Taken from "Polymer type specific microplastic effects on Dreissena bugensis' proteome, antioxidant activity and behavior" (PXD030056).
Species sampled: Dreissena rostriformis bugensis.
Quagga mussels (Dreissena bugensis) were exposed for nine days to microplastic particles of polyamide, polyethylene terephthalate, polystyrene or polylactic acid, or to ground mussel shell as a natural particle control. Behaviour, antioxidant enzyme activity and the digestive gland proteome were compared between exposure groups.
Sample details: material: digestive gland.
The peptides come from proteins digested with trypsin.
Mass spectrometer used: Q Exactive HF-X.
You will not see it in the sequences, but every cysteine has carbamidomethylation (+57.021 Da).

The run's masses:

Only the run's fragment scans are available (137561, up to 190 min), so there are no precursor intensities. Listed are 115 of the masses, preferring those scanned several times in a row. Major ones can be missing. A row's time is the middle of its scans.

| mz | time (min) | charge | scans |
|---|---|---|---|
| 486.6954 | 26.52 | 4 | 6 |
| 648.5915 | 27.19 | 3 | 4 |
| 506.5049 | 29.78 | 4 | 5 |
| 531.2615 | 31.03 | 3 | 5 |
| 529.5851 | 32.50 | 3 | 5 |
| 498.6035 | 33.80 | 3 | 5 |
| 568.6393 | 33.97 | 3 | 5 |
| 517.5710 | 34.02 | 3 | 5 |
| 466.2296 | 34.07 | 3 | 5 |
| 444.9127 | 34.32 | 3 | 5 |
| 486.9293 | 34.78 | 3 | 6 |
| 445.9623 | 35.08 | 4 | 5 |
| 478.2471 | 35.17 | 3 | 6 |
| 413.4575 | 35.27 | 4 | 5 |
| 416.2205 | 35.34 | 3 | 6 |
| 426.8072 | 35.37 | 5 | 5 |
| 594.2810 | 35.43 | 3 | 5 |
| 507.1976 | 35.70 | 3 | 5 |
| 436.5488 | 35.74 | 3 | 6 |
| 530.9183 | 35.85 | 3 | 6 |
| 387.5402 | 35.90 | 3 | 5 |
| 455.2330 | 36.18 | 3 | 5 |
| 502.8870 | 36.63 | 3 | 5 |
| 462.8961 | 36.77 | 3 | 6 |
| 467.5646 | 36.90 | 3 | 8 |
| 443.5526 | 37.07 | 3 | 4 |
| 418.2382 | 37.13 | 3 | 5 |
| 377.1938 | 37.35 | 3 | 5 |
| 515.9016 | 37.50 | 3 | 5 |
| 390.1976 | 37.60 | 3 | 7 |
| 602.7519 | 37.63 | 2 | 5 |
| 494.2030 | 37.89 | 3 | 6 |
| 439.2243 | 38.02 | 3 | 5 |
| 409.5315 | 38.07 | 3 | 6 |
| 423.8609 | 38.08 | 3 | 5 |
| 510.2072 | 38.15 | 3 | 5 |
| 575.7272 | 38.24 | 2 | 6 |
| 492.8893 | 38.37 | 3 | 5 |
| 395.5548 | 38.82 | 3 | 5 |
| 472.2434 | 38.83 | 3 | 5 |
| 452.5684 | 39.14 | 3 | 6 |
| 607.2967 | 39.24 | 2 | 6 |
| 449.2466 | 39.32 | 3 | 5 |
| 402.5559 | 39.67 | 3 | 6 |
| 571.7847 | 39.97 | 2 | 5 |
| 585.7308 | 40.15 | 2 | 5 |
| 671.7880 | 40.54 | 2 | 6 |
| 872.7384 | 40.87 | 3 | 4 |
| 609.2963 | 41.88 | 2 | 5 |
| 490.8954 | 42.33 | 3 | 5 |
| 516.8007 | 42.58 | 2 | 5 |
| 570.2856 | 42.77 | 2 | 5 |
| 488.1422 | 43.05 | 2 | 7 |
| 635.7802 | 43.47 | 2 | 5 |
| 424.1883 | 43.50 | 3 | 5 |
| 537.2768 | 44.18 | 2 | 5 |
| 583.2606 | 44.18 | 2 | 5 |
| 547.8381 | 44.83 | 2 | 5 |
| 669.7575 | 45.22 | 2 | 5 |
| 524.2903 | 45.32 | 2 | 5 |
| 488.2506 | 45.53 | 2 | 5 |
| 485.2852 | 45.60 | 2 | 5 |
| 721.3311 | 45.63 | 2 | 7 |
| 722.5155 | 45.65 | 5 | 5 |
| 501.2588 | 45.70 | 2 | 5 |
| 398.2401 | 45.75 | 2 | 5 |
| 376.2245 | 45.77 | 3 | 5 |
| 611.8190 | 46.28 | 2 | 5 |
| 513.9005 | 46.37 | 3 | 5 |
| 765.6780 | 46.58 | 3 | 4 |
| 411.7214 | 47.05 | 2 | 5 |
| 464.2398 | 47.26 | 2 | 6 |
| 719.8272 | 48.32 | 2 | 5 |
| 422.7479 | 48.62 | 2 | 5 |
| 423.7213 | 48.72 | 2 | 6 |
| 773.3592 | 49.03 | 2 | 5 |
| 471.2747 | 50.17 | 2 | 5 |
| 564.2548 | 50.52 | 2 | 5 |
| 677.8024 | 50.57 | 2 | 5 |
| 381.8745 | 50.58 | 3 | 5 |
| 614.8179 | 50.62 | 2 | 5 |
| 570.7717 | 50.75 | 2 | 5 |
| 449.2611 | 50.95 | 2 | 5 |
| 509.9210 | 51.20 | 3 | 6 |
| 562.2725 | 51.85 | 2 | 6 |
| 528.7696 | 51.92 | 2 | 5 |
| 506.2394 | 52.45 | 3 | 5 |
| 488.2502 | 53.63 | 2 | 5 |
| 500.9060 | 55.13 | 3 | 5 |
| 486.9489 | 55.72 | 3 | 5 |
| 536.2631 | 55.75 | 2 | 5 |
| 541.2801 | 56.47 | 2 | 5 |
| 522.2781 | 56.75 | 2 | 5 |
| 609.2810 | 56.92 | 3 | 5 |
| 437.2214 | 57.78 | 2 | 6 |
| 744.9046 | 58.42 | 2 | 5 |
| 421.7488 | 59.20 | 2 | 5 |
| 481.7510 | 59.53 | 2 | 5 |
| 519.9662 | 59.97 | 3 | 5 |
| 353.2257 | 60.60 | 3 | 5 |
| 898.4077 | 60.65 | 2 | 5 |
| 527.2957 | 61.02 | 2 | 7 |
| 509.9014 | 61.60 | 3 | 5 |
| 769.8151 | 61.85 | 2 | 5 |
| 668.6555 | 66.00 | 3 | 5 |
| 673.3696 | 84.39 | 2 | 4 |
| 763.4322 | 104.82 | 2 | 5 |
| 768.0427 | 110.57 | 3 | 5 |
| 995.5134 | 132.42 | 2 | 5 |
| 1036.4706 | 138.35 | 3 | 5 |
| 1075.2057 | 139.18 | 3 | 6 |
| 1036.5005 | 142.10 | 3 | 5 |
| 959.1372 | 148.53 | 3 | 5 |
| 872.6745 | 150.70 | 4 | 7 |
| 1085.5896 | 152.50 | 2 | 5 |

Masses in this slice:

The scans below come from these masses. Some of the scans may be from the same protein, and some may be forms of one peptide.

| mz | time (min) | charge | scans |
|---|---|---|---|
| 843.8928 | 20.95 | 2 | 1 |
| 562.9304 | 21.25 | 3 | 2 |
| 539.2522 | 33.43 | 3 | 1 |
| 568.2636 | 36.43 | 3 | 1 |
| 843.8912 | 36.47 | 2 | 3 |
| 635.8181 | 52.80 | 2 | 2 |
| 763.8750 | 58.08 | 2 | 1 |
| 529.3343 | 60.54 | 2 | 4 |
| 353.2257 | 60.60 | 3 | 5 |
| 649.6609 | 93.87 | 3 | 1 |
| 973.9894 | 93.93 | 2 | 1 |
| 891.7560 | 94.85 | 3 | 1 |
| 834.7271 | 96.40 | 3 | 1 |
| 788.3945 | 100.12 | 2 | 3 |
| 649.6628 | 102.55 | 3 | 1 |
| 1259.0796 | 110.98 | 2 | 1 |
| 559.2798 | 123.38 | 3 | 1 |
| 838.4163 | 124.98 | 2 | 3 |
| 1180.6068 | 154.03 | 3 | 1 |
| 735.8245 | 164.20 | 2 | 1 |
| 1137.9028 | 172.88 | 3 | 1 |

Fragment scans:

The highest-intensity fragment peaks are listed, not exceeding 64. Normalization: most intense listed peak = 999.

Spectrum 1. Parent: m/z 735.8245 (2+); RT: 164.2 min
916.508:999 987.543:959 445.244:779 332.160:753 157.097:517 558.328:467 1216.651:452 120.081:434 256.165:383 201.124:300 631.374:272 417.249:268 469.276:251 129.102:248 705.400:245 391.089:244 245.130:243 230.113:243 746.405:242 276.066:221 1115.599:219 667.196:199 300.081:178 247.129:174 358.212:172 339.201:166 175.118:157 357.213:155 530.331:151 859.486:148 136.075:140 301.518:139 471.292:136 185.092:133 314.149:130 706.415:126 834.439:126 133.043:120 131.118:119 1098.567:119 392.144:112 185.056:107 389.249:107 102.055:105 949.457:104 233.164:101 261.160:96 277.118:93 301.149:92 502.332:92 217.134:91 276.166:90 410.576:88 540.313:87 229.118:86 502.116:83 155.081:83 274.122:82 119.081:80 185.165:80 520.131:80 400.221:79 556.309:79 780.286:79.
Candidate: SPFIIFEDCDLD - near certain, 99%
What each peak is: 102.055 = imm(E), 120.081 = imm(F), 133.043 = imm(C(cam)), 157.097 = a2, 185.092 = b2, 229.118 = y2-H2O, 247.129 = y2, 314.149 = b3-H2O, 332.160 = b3, 358.212 = PFI internal, 391.089 = DCD internal, 392.144 = FED internal, 417.249 = a4, 445.244 = b4, 471.292 = PFII internal, 520.131 = EDCD internal, 530.331 = a5, 540.313 = b5-H2O, 558.328 = b5, 705.400 = b6, 834.439 = b7, 949.457 = b8

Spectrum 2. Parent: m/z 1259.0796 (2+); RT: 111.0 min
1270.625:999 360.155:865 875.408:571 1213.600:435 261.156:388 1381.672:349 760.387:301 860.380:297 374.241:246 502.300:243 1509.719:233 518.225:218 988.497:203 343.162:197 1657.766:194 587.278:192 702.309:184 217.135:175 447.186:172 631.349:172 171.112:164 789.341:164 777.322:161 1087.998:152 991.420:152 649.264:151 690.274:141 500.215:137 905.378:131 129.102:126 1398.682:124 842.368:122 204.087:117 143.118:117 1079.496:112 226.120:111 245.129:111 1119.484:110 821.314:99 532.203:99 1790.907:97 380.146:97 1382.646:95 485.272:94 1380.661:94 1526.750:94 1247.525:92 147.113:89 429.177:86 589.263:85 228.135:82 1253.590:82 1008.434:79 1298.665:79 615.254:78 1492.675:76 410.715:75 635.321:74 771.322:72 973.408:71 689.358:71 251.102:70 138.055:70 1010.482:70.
Candidate: no peptide assigned

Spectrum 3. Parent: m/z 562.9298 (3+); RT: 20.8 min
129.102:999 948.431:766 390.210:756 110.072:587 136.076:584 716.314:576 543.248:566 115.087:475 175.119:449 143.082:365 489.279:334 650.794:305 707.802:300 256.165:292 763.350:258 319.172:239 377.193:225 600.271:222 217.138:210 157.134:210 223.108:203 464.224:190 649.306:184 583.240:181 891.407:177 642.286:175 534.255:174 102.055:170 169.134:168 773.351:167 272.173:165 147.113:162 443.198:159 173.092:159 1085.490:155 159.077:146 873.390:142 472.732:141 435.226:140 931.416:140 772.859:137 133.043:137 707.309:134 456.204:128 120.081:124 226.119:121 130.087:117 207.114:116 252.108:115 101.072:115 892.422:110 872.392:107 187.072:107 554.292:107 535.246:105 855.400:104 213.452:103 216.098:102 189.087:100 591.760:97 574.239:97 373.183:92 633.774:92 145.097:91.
Candidate: AAIMTNHGQNCVAGSR - near certain, 99%
What each peak is: 101.072 = imm(Q), 110.072 = imm(H), 115.087 = a2, 133.043 = imm(C(cam)), 143.082 = b2, 175.119 = y1, 216.098 = TN internal, 252.108 = NH internal, 256.165 = b3, 319.172 = y3, 373.183 = y4-NH3, 390.210 = y4, 489.279 = y5, 543.248 = y10++, 591.760 = y11-NH3++, 600.271 = y11++, 642.286 = y12-NH3++, 649.306 = y6, 650.794 = y12++, 707.309 = y13-H2O++, 707.802 = y13-NH3++, 716.314 = y13++, 763.350 = y7, 772.859 = y14++, 873.390 = y8-H2O, 891.407 = y8, 948.431 = y9, 1085.490 = y10

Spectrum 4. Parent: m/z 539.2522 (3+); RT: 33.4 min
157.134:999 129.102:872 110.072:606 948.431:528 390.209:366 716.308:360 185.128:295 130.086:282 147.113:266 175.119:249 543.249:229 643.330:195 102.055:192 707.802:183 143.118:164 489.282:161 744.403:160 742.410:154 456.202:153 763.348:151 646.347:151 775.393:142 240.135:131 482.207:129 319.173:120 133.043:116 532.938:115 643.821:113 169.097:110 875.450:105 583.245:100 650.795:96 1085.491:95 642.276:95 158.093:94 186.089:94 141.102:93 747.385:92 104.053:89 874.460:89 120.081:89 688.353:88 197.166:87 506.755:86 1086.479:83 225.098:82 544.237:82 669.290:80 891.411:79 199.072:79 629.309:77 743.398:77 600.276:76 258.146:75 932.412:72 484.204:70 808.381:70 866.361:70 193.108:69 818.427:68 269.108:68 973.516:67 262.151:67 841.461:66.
Relative to scan 3, this peptide measures about 71.03 Da lighter. The peaks in common include that scan's y7, y8, y9, y10, y10++, y11++, y12++ and y13++. Shifted by that mass: that scan's b3 to 185.128 (b2 here).
Candidate: AIMTNHGQNCVAGSR - near certain, 99%
What each peak is: 104.053 = imm(M), 110.072 = imm(H), 133.043 = imm(C(cam)), 157.134 = a2, 158.093 = y1-NH3, 175.119 = y1, 185.128 = b2, 186.089 = GQ internal, 262.151 = y2, 319.173 = y3, 390.209 = y4, 489.282 = y5, 543.249 = y10++, 600.276 = y11++, 642.276 = y12-NH3++, 650.795 = y12++, 669.290 = b13-NH3++, 707.802 = y13-NH3++, 716.308 = y13++, 763.348 = y7, 808.381 = p++, 891.411 = y8, 948.431 = y9, 1085.491 = y10

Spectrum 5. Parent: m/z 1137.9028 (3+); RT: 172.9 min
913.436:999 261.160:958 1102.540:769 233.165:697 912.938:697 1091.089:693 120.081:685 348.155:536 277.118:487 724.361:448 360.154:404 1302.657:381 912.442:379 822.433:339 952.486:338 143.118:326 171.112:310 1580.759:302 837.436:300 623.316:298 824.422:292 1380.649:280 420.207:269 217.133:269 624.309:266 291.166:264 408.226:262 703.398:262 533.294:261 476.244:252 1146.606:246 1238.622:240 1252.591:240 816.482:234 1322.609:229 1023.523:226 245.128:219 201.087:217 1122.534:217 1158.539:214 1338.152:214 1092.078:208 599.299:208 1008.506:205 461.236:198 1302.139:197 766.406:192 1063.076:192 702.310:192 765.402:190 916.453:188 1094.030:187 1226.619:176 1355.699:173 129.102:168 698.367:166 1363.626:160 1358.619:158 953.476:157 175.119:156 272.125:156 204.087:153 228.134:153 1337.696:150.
Candidate: AVGDPFDSSVQQGPQIDEEQLNKILGLIESGK - very likely, 90%
What each peak is: 120.081 = imm(F), 129.102 = y1-H2O, 143.118 = a2, 171.112 = b2, 228.134 = b3, 272.125 = VGD internal, 291.166 = y3, 360.154 = DPF internal, 420.207 = y4, 533.294 = y5, 702.310 = b7, 703.398 = y7, 816.482 = y8, 1091.089 = y20++, 1146.606 = y21-NH3++

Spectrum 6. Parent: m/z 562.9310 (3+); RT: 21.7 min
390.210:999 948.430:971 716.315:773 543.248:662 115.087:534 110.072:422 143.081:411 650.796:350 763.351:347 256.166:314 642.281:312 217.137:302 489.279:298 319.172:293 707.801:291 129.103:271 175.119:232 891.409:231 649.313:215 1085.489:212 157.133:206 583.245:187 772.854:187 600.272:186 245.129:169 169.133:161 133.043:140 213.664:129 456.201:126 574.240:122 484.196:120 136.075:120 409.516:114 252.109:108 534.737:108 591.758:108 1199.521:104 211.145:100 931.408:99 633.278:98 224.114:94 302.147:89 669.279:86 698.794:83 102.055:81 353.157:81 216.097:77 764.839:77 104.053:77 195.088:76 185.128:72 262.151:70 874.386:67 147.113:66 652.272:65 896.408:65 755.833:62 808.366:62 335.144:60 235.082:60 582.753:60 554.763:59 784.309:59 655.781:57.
The same precursor as scan 3. Shared peaks include scan 3's y8, y9, y10, y10++, y11++, y12++, y13++ and y14++.
Candidate: AAIMTNHGQNCVAGSR - near certain, 99%
What each peak is: 104.053 = imm(M), 110.072 = imm(H), 115.087 = a2, 133.043 = imm(C(cam)), 143.081 = b2, 157.133 = AI-CO internal, 175.119 = y1, 185.128 = AI internal, 195.088 = HG internal, 216.097 = TN internal, 217.137 = IM-CO internal, 224.114 = NH-CO internal, 245.129 = IM internal, 252.109 = NH internal, 256.166 = b3, 262.151 = y2, 302.147 = y3-NH3, 319.172 = y3, 335.144 = TNH-H2O internal, 353.157 = TNH internal, 390.210 = y4, 484.196 = MTNH internal, 489.279 = y5, 534.737 = y10-NH3++, 543.248 = y10++, 591.758 = y11-NH3++, 600.272 = y11++, 642.281 = y12-NH3++, 649.313 = y6, 650.796 = y12++, 707.801 = y13-NH3++, 716.315 = y13++, 763.351 = y7, 772.854 = y14++, 874.386 = y8-NH3, 891.409 = y8, 931.408 = y9-NH3, 948.430 = y9, 1085.489 = y10, 1199.521 = y11

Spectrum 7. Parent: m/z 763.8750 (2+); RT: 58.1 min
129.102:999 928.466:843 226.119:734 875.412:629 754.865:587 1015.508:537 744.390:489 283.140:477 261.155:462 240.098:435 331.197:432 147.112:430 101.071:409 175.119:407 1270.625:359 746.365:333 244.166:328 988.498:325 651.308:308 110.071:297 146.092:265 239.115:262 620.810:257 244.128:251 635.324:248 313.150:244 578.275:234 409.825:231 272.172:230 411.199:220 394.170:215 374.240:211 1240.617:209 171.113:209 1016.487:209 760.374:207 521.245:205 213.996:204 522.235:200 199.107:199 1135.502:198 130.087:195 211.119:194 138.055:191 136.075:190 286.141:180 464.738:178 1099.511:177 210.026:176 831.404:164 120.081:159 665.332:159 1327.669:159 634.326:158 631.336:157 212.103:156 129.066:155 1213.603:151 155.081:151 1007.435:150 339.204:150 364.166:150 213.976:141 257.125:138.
Candidate: QQGPQIDEEQLNK - near certain, 99%
What each peak is: 101.071 = a1, 129.102 = y1-H2O, 130.087 = y1-NH3, 147.112 = y1, 239.115 = b2-H2O, 240.098 = b2-NH3, 244.128 = y2-NH3, 257.125 = b2, 261.155 = y2, 283.140 = QGP internal, 339.204 = PQI internal, 374.240 = y3, 394.170 = b4-NH3, 411.199 = b4, 521.245 = b5-H2O, 522.235 = b5-NH3, 631.336 = y5, 634.326 = b6-H2O, 754.865 = p-H2O++, 760.374 = y6, 875.412 = y7, 988.498 = y8, 1007.435 = b9-H2O, 1135.502 = b10-H2O, 1213.603 = y10, 1270.625 = y11

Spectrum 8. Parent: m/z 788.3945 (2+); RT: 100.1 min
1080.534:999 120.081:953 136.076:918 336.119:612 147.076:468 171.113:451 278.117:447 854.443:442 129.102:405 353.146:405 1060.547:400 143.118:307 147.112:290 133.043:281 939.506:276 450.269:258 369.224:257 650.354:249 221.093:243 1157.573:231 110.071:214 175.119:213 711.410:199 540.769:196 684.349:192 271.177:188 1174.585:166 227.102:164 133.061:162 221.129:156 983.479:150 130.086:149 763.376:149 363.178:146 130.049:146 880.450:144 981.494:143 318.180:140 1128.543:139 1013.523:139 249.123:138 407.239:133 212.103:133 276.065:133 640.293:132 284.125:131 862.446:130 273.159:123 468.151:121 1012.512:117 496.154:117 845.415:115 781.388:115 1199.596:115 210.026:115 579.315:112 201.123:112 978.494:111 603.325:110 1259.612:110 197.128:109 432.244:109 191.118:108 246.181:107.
Candidate: VAFTGSTEVGHLVMQ - near certain, 99%
What each peak is: 110.071 = imm(H), 120.081 = imm(F), 130.049 = y1-NH3, 143.118 = a2, 147.076 = y1, 171.113 = b2, 278.117 = y2, 318.180 = b3, 407.239 = VGHL internal, 684.349 = y6, 1013.523 = y9, 1157.573 = y11, 1199.596 = b12

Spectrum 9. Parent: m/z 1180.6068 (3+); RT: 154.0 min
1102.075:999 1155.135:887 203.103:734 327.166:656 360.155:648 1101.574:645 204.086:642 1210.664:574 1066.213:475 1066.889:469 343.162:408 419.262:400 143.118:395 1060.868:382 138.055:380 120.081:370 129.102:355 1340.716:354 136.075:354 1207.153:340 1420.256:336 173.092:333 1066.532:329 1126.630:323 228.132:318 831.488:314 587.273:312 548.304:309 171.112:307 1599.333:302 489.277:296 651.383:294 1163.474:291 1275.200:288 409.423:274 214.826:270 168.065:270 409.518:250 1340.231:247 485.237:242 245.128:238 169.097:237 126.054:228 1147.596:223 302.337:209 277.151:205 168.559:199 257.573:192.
Relative to scan 5, the neutral mass is about 128.11 Da heavier. Recurring here: scan 5's b2 and b3. Shifted by that mass, divided by the ion's charge: that scan's y20++ to 1155.135 (y21++ here).
Candidate: AVGDPFDSSVQQGPQIDEEQLNKILGLIESGKK - very likely, 90%
What each peak is: 120.081 = imm(F), 129.102 = y1-H2O, 143.118 = a2, 171.112 = b2, 228.132 = b3, 343.162 = b4, 360.155 = DPF internal, 419.262 = y4, 485.237 = EQLN internal, 548.304 = y5, 587.273 = b6, 831.488 = y8, 1126.630 = y20++, 1155.135 = y21++, 1210.664 = y22-NH3++, 1599.333 = y29++

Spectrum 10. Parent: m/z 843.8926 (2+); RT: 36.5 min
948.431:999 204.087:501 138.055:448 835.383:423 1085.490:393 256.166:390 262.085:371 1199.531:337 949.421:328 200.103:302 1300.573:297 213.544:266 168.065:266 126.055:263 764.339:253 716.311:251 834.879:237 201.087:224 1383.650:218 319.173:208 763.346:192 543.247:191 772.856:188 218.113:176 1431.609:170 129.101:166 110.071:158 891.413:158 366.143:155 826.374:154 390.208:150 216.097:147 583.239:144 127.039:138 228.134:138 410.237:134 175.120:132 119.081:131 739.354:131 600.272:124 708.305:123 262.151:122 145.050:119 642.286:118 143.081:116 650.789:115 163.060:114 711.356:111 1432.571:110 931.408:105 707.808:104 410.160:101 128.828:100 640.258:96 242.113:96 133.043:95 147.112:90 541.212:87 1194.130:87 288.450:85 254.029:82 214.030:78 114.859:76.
Same neutral mass as scan 6, in a different charge state, but 15 min later. Shared peaks include that scan's y9, y10, y10++, y11, y11++, y12++, y13++ and y14++.
Candidate: AAIMTNHGQNCVAGSR - near certain, 99%
What each peak is: 110.071 = imm(H), 133.043 = imm(C(cam)), 143.081 = b2, 175.120 = y1, 216.097 = TN internal, 228.134 = VAG internal, 256.166 = b3, 262.151 = y2, 319.173 = y3, 390.208 = y4, 543.247 = y10++, 600.272 = y11++, 642.286 = y12-NH3++, 650.789 = y12++, 707.808 = y13-NH3++, 708.305 = y13-NH3++ isotope, 711.356 = a7, 716.311 = y13++, 739.354 = b7, 763.346 = y7, 764.339 = y14-NH3++, 772.856 = y14++, 834.879 = p-H2O++, 835.383 = p-NH3++, 891.413 = y8, 931.408 = y9-NH3, 948.431 = y9, 1085.490 = y10, 1199.531 = y11, 1300.573 = y12, 1431.609 = y13

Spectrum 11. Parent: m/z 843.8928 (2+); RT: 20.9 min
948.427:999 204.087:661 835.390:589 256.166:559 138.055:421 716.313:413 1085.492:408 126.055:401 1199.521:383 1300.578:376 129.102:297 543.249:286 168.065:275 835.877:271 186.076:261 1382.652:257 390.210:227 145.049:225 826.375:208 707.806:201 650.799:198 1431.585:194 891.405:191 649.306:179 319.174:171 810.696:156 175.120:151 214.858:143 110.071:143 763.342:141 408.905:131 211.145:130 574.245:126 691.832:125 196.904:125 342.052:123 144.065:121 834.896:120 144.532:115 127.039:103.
Same neutral mass as scan 6, in a different charge state. Shared peaks include that scan's y7, y8, y9, y10, y10++, y11, y12++ and y13++.
Candidate: AAIMTNHGQNCVAGSR - near certain, 99%
What each peak is: 110.071 = imm(H), 175.120 = y1, 256.166 = b3, 319.174 = y3, 390.210 = y4, 543.249 = y10++, 649.306 = y6, 650.799 = y12++, 707.806 = y13-NH3++, 716.313 = y13++, 763.342 = y7, 834.896 = p-H2O++, 835.390 = p-NH3++, 891.405 = y8, 948.427 = y9, 1085.492 = y10, 1199.521 = y11, 1300.578 = y12

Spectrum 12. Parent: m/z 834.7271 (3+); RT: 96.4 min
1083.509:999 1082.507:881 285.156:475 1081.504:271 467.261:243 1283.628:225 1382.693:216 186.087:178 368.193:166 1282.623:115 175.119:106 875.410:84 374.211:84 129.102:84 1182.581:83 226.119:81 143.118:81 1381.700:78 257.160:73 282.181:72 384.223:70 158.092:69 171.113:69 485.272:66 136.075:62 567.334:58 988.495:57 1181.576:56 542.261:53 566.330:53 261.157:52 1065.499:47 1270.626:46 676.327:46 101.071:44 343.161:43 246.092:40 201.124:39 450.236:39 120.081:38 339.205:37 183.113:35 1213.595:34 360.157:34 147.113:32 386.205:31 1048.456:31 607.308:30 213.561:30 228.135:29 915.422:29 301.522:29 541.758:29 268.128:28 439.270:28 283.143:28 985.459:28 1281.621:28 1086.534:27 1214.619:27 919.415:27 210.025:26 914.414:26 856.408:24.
Candidate: AVGDPFDSSVQ[Deamidated]QGPQIDEEQLNK - long shot, 30%; or AVGDPFDSSVQQGPQIDEEQLNK via the M+1 peak - long shot, 30%; or AVGDPFDSSVQQ[Deamidated]GPQIDEEQLNK - long shot, 25%
The 1 Da shift has two readings: isotope or deamidation.
What each peak is, taking the likeliest candidate: 101.071 = imm(Q), 120.081 = imm(F), 129.102 = y1-H2O, 143.118 = a2, 147.113 = y1, 171.113 = b2, 228.135 = b3, 261.157 = y2, 343.161 = b4, 485.272 = y4-NH3, 607.308 = y10++, 875.410 = y7, 988.495 = y8, 1213.595 = y10, 1270.626 = y11

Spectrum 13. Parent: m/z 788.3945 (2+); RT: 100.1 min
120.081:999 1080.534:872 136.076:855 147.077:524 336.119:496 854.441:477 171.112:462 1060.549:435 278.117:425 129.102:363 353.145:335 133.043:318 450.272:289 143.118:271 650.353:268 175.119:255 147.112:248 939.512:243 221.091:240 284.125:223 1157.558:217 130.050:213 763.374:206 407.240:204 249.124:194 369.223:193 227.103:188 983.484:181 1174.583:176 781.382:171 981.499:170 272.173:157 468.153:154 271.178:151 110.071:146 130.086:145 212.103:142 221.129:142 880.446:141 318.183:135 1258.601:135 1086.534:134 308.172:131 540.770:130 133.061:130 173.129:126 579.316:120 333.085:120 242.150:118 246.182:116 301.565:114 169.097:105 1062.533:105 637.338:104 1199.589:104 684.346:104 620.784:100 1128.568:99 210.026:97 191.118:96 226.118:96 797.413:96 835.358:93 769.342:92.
The same precursor as scan 8 and at about the same time. The peaks in common include that scan's b2, b3, b12, y1, y2, y6 and y11.
Candidate: VAFTGSTEVGHLVMQ - near certain, 99%
What each peak is: 110.071 = imm(H), 120.081 = imm(F), 130.050 = y1-NH3, 143.118 = a2, 147.077 = y1, 171.112 = b2, 278.117 = y2, 308.172 = GHL internal, 318.183 = b3, 407.240 = VGHL internal, 684.346 = y6, 1086.534 = b11, 1157.558 = y11, 1199.589 = b12, 1258.601 = y12

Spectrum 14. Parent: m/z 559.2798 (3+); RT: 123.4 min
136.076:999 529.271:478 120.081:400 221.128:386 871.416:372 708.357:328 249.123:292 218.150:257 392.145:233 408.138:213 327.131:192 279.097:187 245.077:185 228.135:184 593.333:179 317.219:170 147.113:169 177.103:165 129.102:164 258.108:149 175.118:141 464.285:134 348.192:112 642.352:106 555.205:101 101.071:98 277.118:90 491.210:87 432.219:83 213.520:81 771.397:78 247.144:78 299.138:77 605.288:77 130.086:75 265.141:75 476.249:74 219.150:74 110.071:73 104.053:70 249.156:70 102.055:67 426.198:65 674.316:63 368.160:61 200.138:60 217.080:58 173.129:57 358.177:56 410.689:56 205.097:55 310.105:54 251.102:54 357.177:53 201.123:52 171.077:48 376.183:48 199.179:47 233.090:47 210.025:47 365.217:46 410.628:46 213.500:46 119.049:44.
Candidate: TFVQESIYDEFVAK - near certain, 99%
What each peak is: 101.071 = imm(Q), 102.055 = imm(E), 120.081 = imm(F), 129.102 = y1-H2O, 130.086 = y1-NH3, 136.076 = imm(Y), 147.113 = y1, 200.138 = y2-H2O, 201.123 = y2-NH3, 217.080 = ES internal, 218.150 = y2, 219.150 = FV-CO internal, 221.128 = a2, 228.135 = VQ internal, 245.077 = DE internal, 247.144 = FV internal, 249.123 = b2, 251.102 = YD-CO internal, 258.108 = QE internal, 277.118 = EF internal, 279.097 = YD internal, 317.219 = y3, 348.192 = b3, 357.177 = VQE internal, 358.177 = EFV-H2O internal, 376.183 = EFV internal, 392.145 = DEF internal, 408.138 = YDE internal, 464.285 = y4, 476.249 = b4, 491.210 = DEFV internal, 555.205 = YDEF internal, 593.333 = y5, 605.288 = b5, 674.316 = b6-H2O, 708.357 = y6, 871.416 = y7

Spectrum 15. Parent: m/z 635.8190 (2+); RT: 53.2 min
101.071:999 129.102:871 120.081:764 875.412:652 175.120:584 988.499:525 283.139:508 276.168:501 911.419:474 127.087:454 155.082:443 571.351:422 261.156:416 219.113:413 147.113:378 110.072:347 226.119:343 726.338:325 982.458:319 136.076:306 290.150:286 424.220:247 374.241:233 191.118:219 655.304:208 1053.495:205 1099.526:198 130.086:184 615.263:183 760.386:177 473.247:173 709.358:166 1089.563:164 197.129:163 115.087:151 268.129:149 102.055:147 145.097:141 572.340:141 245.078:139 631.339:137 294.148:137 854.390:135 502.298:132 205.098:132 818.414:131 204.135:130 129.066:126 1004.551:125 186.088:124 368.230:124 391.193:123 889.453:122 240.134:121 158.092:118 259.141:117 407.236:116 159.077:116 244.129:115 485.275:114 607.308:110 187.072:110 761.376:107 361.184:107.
Relative to scan 7, the neutral mass is about 256.11 Da lighter. The peaks in common include that scan's y1, y2, y3, y5, y6, y7 and y8. Shifted by that mass: that scan's b4 to 155.082 (b2 here).
Candidate: GPQIDEEQLNK - near certain, 99%
What each peak is: 101.071 = imm(Q), 102.055 = imm(E), 127.087 = a2, 129.102 = y1-H2O, 130.086 = y1-NH3, 147.113 = y1, 155.082 = b2, 244.129 = y2-NH3, 261.156 = y2, 283.139 = b3, 374.241 = y3, 485.275 = y4-NH3, 502.298 = y4, 607.308 = y10++, 631.339 = y5, 760.386 = y6, 875.412 = y7, 988.499 = y8, 1099.526 = y9-NH3

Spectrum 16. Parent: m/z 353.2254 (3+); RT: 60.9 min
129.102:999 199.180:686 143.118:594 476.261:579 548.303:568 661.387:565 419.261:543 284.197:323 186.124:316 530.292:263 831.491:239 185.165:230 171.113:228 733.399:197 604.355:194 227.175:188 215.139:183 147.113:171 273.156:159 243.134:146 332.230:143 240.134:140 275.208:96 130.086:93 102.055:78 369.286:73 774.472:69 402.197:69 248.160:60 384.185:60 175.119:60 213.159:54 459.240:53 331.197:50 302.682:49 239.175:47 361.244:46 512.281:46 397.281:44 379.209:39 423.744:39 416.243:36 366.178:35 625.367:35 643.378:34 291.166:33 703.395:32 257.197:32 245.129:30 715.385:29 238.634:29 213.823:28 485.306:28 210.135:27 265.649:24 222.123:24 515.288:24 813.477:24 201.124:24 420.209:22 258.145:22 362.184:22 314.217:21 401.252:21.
Relative to scan 9, this peptide measures about 2482.14 Da lighter. Recurring here: that scan's y4, y5 and y8.
Candidate: ILGLIESGKK - near certain, 99%
What each peak is: 102.055 = imm(E), 129.102 = y1-H2O, 130.086 = y1-NH3, 143.118 = LG-CO internal, 147.113 = y1, 171.113 = LG internal, 186.124 = GK internal, 199.180 = a2, 210.135 = y4++, 215.139 = IE-CO internal, 227.175 = b2, 243.134 = IE internal, 257.197 = y2-H2O, 265.649 = y5-H2O++, 273.156 = SGK internal, 275.208 = y2, 284.197 = b3, 314.217 = y3-H2O, 331.197 = y6++, 332.230 = y3, 369.286 = a4, 397.281 = b4, 401.252 = y4-H2O, 402.197 = ESGK internal, 419.261 = y4, 530.292 = y5-H2O, 548.303 = y5, 643.378 = y6-H2O, 661.387 = y6, 774.472 = y7, 813.477 = y8-H2O, 831.491 = y8

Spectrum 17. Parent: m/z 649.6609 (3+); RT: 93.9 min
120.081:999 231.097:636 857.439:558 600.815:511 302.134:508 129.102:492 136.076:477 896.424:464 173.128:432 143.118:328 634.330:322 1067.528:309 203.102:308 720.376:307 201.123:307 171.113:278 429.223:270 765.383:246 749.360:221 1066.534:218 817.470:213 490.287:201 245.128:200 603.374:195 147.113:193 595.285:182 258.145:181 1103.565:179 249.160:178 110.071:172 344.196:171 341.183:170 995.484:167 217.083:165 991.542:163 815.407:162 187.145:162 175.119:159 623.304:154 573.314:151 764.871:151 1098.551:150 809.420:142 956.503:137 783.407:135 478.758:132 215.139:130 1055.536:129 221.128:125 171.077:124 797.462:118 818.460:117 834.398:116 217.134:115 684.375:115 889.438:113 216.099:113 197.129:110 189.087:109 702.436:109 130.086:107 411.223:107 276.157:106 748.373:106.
Candidate: VAFTGSTEVGHLVM[Oxidation]QAAGR - very likely, 90%
What each peak is: 110.071 = imm(H), 120.081 = imm(F), 143.118 = a2, 171.113 = b2, 175.119 = y1, 684.375 = y7-CH4SO, 748.373 = y7, 764.871 = y15++, 783.407 = y16-CH4SO++, 797.462 = y8-CH4SO, 815.407 = y16++, 991.542 = y10-CH4SO, 1055.536 = y10

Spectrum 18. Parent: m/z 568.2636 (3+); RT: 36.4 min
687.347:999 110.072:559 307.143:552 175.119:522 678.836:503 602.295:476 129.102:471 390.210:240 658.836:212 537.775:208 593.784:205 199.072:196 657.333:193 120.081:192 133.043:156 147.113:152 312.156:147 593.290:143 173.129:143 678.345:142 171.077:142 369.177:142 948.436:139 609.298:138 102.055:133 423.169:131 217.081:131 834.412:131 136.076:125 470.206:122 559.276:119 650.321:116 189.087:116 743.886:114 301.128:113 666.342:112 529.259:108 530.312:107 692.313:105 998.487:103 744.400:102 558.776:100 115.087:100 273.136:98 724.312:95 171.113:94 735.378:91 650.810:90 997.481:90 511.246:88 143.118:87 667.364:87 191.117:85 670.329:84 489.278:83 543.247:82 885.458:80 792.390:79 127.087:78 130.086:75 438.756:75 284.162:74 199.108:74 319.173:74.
Against scan 6, this peptide measures about 16.00 Da heavier. Shared peaks include that scan's y1, y3, y4, y5, y9 and y10++. Shifted by that mass, divided by the ion's charge: scan 6's y13++ to 724.312.
Candidate: AAIM[Oxidation]TNHGQNCVAGSR - very likely, 85%; or something else - long shot, 15%
What each peak is: 110.072 = imm(H), 115.087 = a2, 133.043 = imm(C(cam)), 175.119 = y1, 319.173 = y3, 369.177 = b7-H2O++, 390.210 = y4, 489.278 = y5, 543.247 = y10++, 692.313 = y13-CH4SO++, 724.312 = y13++, 948.436 = y9

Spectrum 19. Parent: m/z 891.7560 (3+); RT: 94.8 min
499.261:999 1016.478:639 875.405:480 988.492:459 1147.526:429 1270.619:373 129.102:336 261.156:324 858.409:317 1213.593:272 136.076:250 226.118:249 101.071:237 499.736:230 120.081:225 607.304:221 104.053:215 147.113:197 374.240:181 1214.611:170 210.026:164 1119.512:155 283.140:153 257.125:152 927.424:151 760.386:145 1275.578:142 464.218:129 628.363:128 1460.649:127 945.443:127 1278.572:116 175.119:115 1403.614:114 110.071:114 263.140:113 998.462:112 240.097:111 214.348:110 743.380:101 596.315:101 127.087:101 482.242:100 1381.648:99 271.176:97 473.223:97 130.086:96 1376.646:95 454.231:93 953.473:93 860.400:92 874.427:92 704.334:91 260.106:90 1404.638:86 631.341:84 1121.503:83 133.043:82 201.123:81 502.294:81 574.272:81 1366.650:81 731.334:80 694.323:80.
Candidate: none found

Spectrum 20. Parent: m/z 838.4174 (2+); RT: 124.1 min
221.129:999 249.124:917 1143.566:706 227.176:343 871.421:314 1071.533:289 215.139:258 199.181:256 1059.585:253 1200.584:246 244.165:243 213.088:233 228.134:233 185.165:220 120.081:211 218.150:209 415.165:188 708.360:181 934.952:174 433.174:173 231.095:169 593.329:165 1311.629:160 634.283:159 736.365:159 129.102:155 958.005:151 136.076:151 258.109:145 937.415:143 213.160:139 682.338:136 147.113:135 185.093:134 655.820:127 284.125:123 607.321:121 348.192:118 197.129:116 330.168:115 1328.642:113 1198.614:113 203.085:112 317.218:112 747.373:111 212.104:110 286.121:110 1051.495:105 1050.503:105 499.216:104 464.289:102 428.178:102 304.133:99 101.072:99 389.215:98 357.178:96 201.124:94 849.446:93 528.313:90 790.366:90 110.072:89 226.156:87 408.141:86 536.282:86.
The same neutral mass as scan 14, in a different charge state. Recurring here: that scan's b3, y1, y2, y3, y4, y5, y6 and y7.
Candidate: TFVQESIYDEFVAK - near certain, 99%
What each peak is: 101.072 = imm(Q), 120.081 = imm(F), 129.102 = y1-H2O, 136.076 = imm(Y), 147.113 = y1, 201.124 = y2-NH3, 218.150 = y2, 221.129 = a2, 249.124 = b2, 317.218 = y3, 330.168 = ESI internal, 348.192 = b3, 357.178 = VQE internal, 408.141 = YDE internal, 464.289 = y4, 593.329 = y5, 655.820 = y11-H2O++, 708.360 = y6, 871.421 = y7, 1071.533 = y9, 1200.584 = y10, 1311.629 = y11-NH3, 1328.642 = y11
Probable co-eluting peptide: MATEVPADILGDEWK, 2+, precursor 837.90. Ions: 203.085 = b2, 304.133 = b3, 433.174 = b4, 634.283 = y5, 747.373 = y6, 1143.566 = y10

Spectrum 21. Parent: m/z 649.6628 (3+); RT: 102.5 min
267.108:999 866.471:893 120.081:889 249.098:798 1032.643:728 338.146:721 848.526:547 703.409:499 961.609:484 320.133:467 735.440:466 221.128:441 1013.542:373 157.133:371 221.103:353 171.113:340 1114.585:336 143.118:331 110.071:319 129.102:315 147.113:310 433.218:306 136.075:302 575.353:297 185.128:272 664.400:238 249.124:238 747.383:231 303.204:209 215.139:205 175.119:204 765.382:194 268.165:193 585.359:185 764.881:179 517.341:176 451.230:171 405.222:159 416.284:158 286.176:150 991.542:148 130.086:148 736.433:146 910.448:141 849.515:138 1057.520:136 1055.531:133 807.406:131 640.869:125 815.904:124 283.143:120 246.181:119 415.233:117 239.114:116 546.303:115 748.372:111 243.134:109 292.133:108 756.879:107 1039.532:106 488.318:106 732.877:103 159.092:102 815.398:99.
The same precursor as scan 17, but 9 min later. Shared peaks include that scan's b2, y1, y7, y10, y15++ and y16++.
Candidate: VAFTGSTEVGHLVM[Oxidation]QAAGR - very likely, 90%
What each peak is: 110.071 = imm(H), 120.081 = imm(F), 143.118 = a2, 171.113 = b2, 175.119 = y1, 732.877 = y15-CH4SO++, 748.372 = y7, 764.881 = y15++, 765.382 = y15++ isotope, 815.398 = y16++, 815.904 = y16++ isotope, 991.542 = y10-CH4SO, 1055.531 = y10
Probable co-eluting peptide: EHALLAFTLGVK, 2+, precursor 649.88. Ions: 147.113 = y1, 246.181 = y2, 267.108 = b2, 303.204 = y3, 338.146 = b3, 416.284 = y4, 451.230 = b4, 664.400 = y6, 735.440 = y7, 848.526 = y8, 961.609 = y9, 1032.643 = y10

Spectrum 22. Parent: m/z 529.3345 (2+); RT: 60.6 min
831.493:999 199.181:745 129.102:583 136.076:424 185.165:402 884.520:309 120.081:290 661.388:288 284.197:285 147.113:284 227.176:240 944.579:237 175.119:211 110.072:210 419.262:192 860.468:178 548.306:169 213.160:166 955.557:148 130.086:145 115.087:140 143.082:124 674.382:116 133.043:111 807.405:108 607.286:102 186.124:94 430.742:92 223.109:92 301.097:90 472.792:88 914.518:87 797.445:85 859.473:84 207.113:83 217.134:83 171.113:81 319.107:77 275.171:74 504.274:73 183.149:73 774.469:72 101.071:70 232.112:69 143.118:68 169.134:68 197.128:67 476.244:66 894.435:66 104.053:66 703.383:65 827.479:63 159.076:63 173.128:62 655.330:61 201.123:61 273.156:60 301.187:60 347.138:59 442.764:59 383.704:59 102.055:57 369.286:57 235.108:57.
The same neutral mass as scan 16, in a different charge state and at about the same time. The peaks in common include that scan's b2, b3, y1, y4, y5, y6, y7 and y8.
Candidate: ILGLIESGKK - near certain, 99%
What each peak is: 102.055 = imm(E), 129.102 = y1-H2O, 130.086 = y1-NH3, 147.113 = y1, 199.181 = a2, 227.176 = b2, 273.156 = SGK internal, 284.197 = b3, 419.262 = y4, 472.792 = y9++, 548.306 = y5, 661.388 = y6, 774.469 = y7, 831.493 = y8, 944.579 = y9

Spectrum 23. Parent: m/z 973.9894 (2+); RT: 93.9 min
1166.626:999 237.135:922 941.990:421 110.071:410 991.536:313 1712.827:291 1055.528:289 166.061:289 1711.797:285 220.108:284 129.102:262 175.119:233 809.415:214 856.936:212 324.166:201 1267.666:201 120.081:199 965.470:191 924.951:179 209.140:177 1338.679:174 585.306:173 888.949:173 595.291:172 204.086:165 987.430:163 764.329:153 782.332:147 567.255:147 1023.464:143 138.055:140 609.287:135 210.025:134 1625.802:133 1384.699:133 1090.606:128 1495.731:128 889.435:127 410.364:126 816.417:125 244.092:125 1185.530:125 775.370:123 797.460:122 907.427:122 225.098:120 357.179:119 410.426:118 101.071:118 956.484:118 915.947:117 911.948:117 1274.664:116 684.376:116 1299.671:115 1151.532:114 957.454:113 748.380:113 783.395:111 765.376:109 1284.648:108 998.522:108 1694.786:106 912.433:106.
The same neutral mass as scan 21, in a different charge state, but 9 min earlier. Recurring here: that scan's y1, y7 and y10.
Candidate: VAFTGSTEVGHLVM[Oxidation]QAAGR - very likely, 90%
What each peak is: 101.071 = imm(Q), 110.071 = imm(H), 120.081 = imm(F), 175.119 = y1, 684.376 = y7-CH4SO, 748.380 = y7, 775.370 = b8-H2O, 797.460 = y8-CH4SO, 856.936 = y17-CH4SO++, 888.949 = y17++, 915.947 = y18-NH3++, 941.990 = p-CH4SO++, 965.470 = p-NH3++, 998.522 = y9, 1055.528 = y10, 1090.606 = y11-CH4SO, 1384.699 = y13

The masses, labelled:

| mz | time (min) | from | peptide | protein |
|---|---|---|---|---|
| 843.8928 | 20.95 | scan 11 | AAIMTNHGQNCVAGSR | Omega-crystallin (A0A9D4G6D6) |
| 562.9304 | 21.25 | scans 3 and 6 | AAIMTNHGQNCVAGSR | Omega-crystallin (A0A9D4G6D6) |
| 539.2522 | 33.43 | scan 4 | AIMTNHGQNCVAGSR | Omega-crystallin (A0A9D4G6D6) |
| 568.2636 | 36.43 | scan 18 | AAIM[Oxidation]TNHGQNCVAGSR | Omega-crystallin (A0A9D4G6D6) |
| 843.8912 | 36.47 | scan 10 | AAIMTNHGQNCVAGSR | Omega-crystallin (A0A9D4G6D6) |
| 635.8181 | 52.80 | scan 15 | GPQIDEEQLNK | Omega-crystallin (A0A9D4G6D6) |
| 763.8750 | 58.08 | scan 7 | QQGPQIDEEQLNK | Omega-crystallin (A0A9D4G6D6) |
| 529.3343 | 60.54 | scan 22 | ILGLIESGKK | Omega-crystallin (A0A9D4G6D6) |
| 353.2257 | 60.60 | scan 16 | ILGLIESGKK | Omega-crystallin (A0A9D4G6D6) |
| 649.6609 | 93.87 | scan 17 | VAFTGSTEVGHLVM[Oxidation]QAAGR | Omega-crystallin (A0A9D4G6D6) |
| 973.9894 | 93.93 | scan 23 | VAFTGSTEVGHLVM[Oxidation]QAAGR | Omega-crystallin (A0A9D4G6D6) |
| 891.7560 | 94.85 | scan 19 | unlabelled | - |
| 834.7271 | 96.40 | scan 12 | AVGDPFDSSVQ[Deamidated]QGPQIDEEQLNK (uncertain) | Omega-crystallin (A0A9D4G6D6) |
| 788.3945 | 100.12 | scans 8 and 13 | VAFTGSTEVGHLVMQ | Omega-crystallin (A0A9D4G6D6) |
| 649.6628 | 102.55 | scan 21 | VAFTGSTEVGHLVM[Oxidation]QAAGR | Omega-crystallin (A0A9D4G6D6) |
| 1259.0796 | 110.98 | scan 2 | unlabelled | - |
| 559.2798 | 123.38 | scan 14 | TFVQESIYDEFVAK | Omega-crystallin (A0A9D4G6D6) |
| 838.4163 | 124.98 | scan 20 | TFVQESIYDEFVAK | Omega-crystallin (A0A9D4G6D6) |
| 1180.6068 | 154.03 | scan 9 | AVGDPFDSSVQQGPQIDEEQLNKILGLIESGKK | Omega-crystallin (A0A9D4G6D6) |
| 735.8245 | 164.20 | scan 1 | SPFIIFEDCDLD | Omega-crystallin (A0A9D4G6D6) |
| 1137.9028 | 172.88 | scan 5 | AVGDPFDSSVQQGPQIDEEQLNKILGLIESGK | Omega-crystallin (A0A9D4G6D6) |

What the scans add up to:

- Scans 1, 3, 4, 5, 6, 7, 8, 9, 10, 11, 12, 13, 14, 15, 16, 17, 18, 20, 21, 22 and 23: 12 peptides of Omega-crystallin (DPMN_137936, A0A9D4G6D6, Dreissena polymorpha). These scans cover residues 233-251, 265-276, 284-313 and 322-354 of its 492 residues.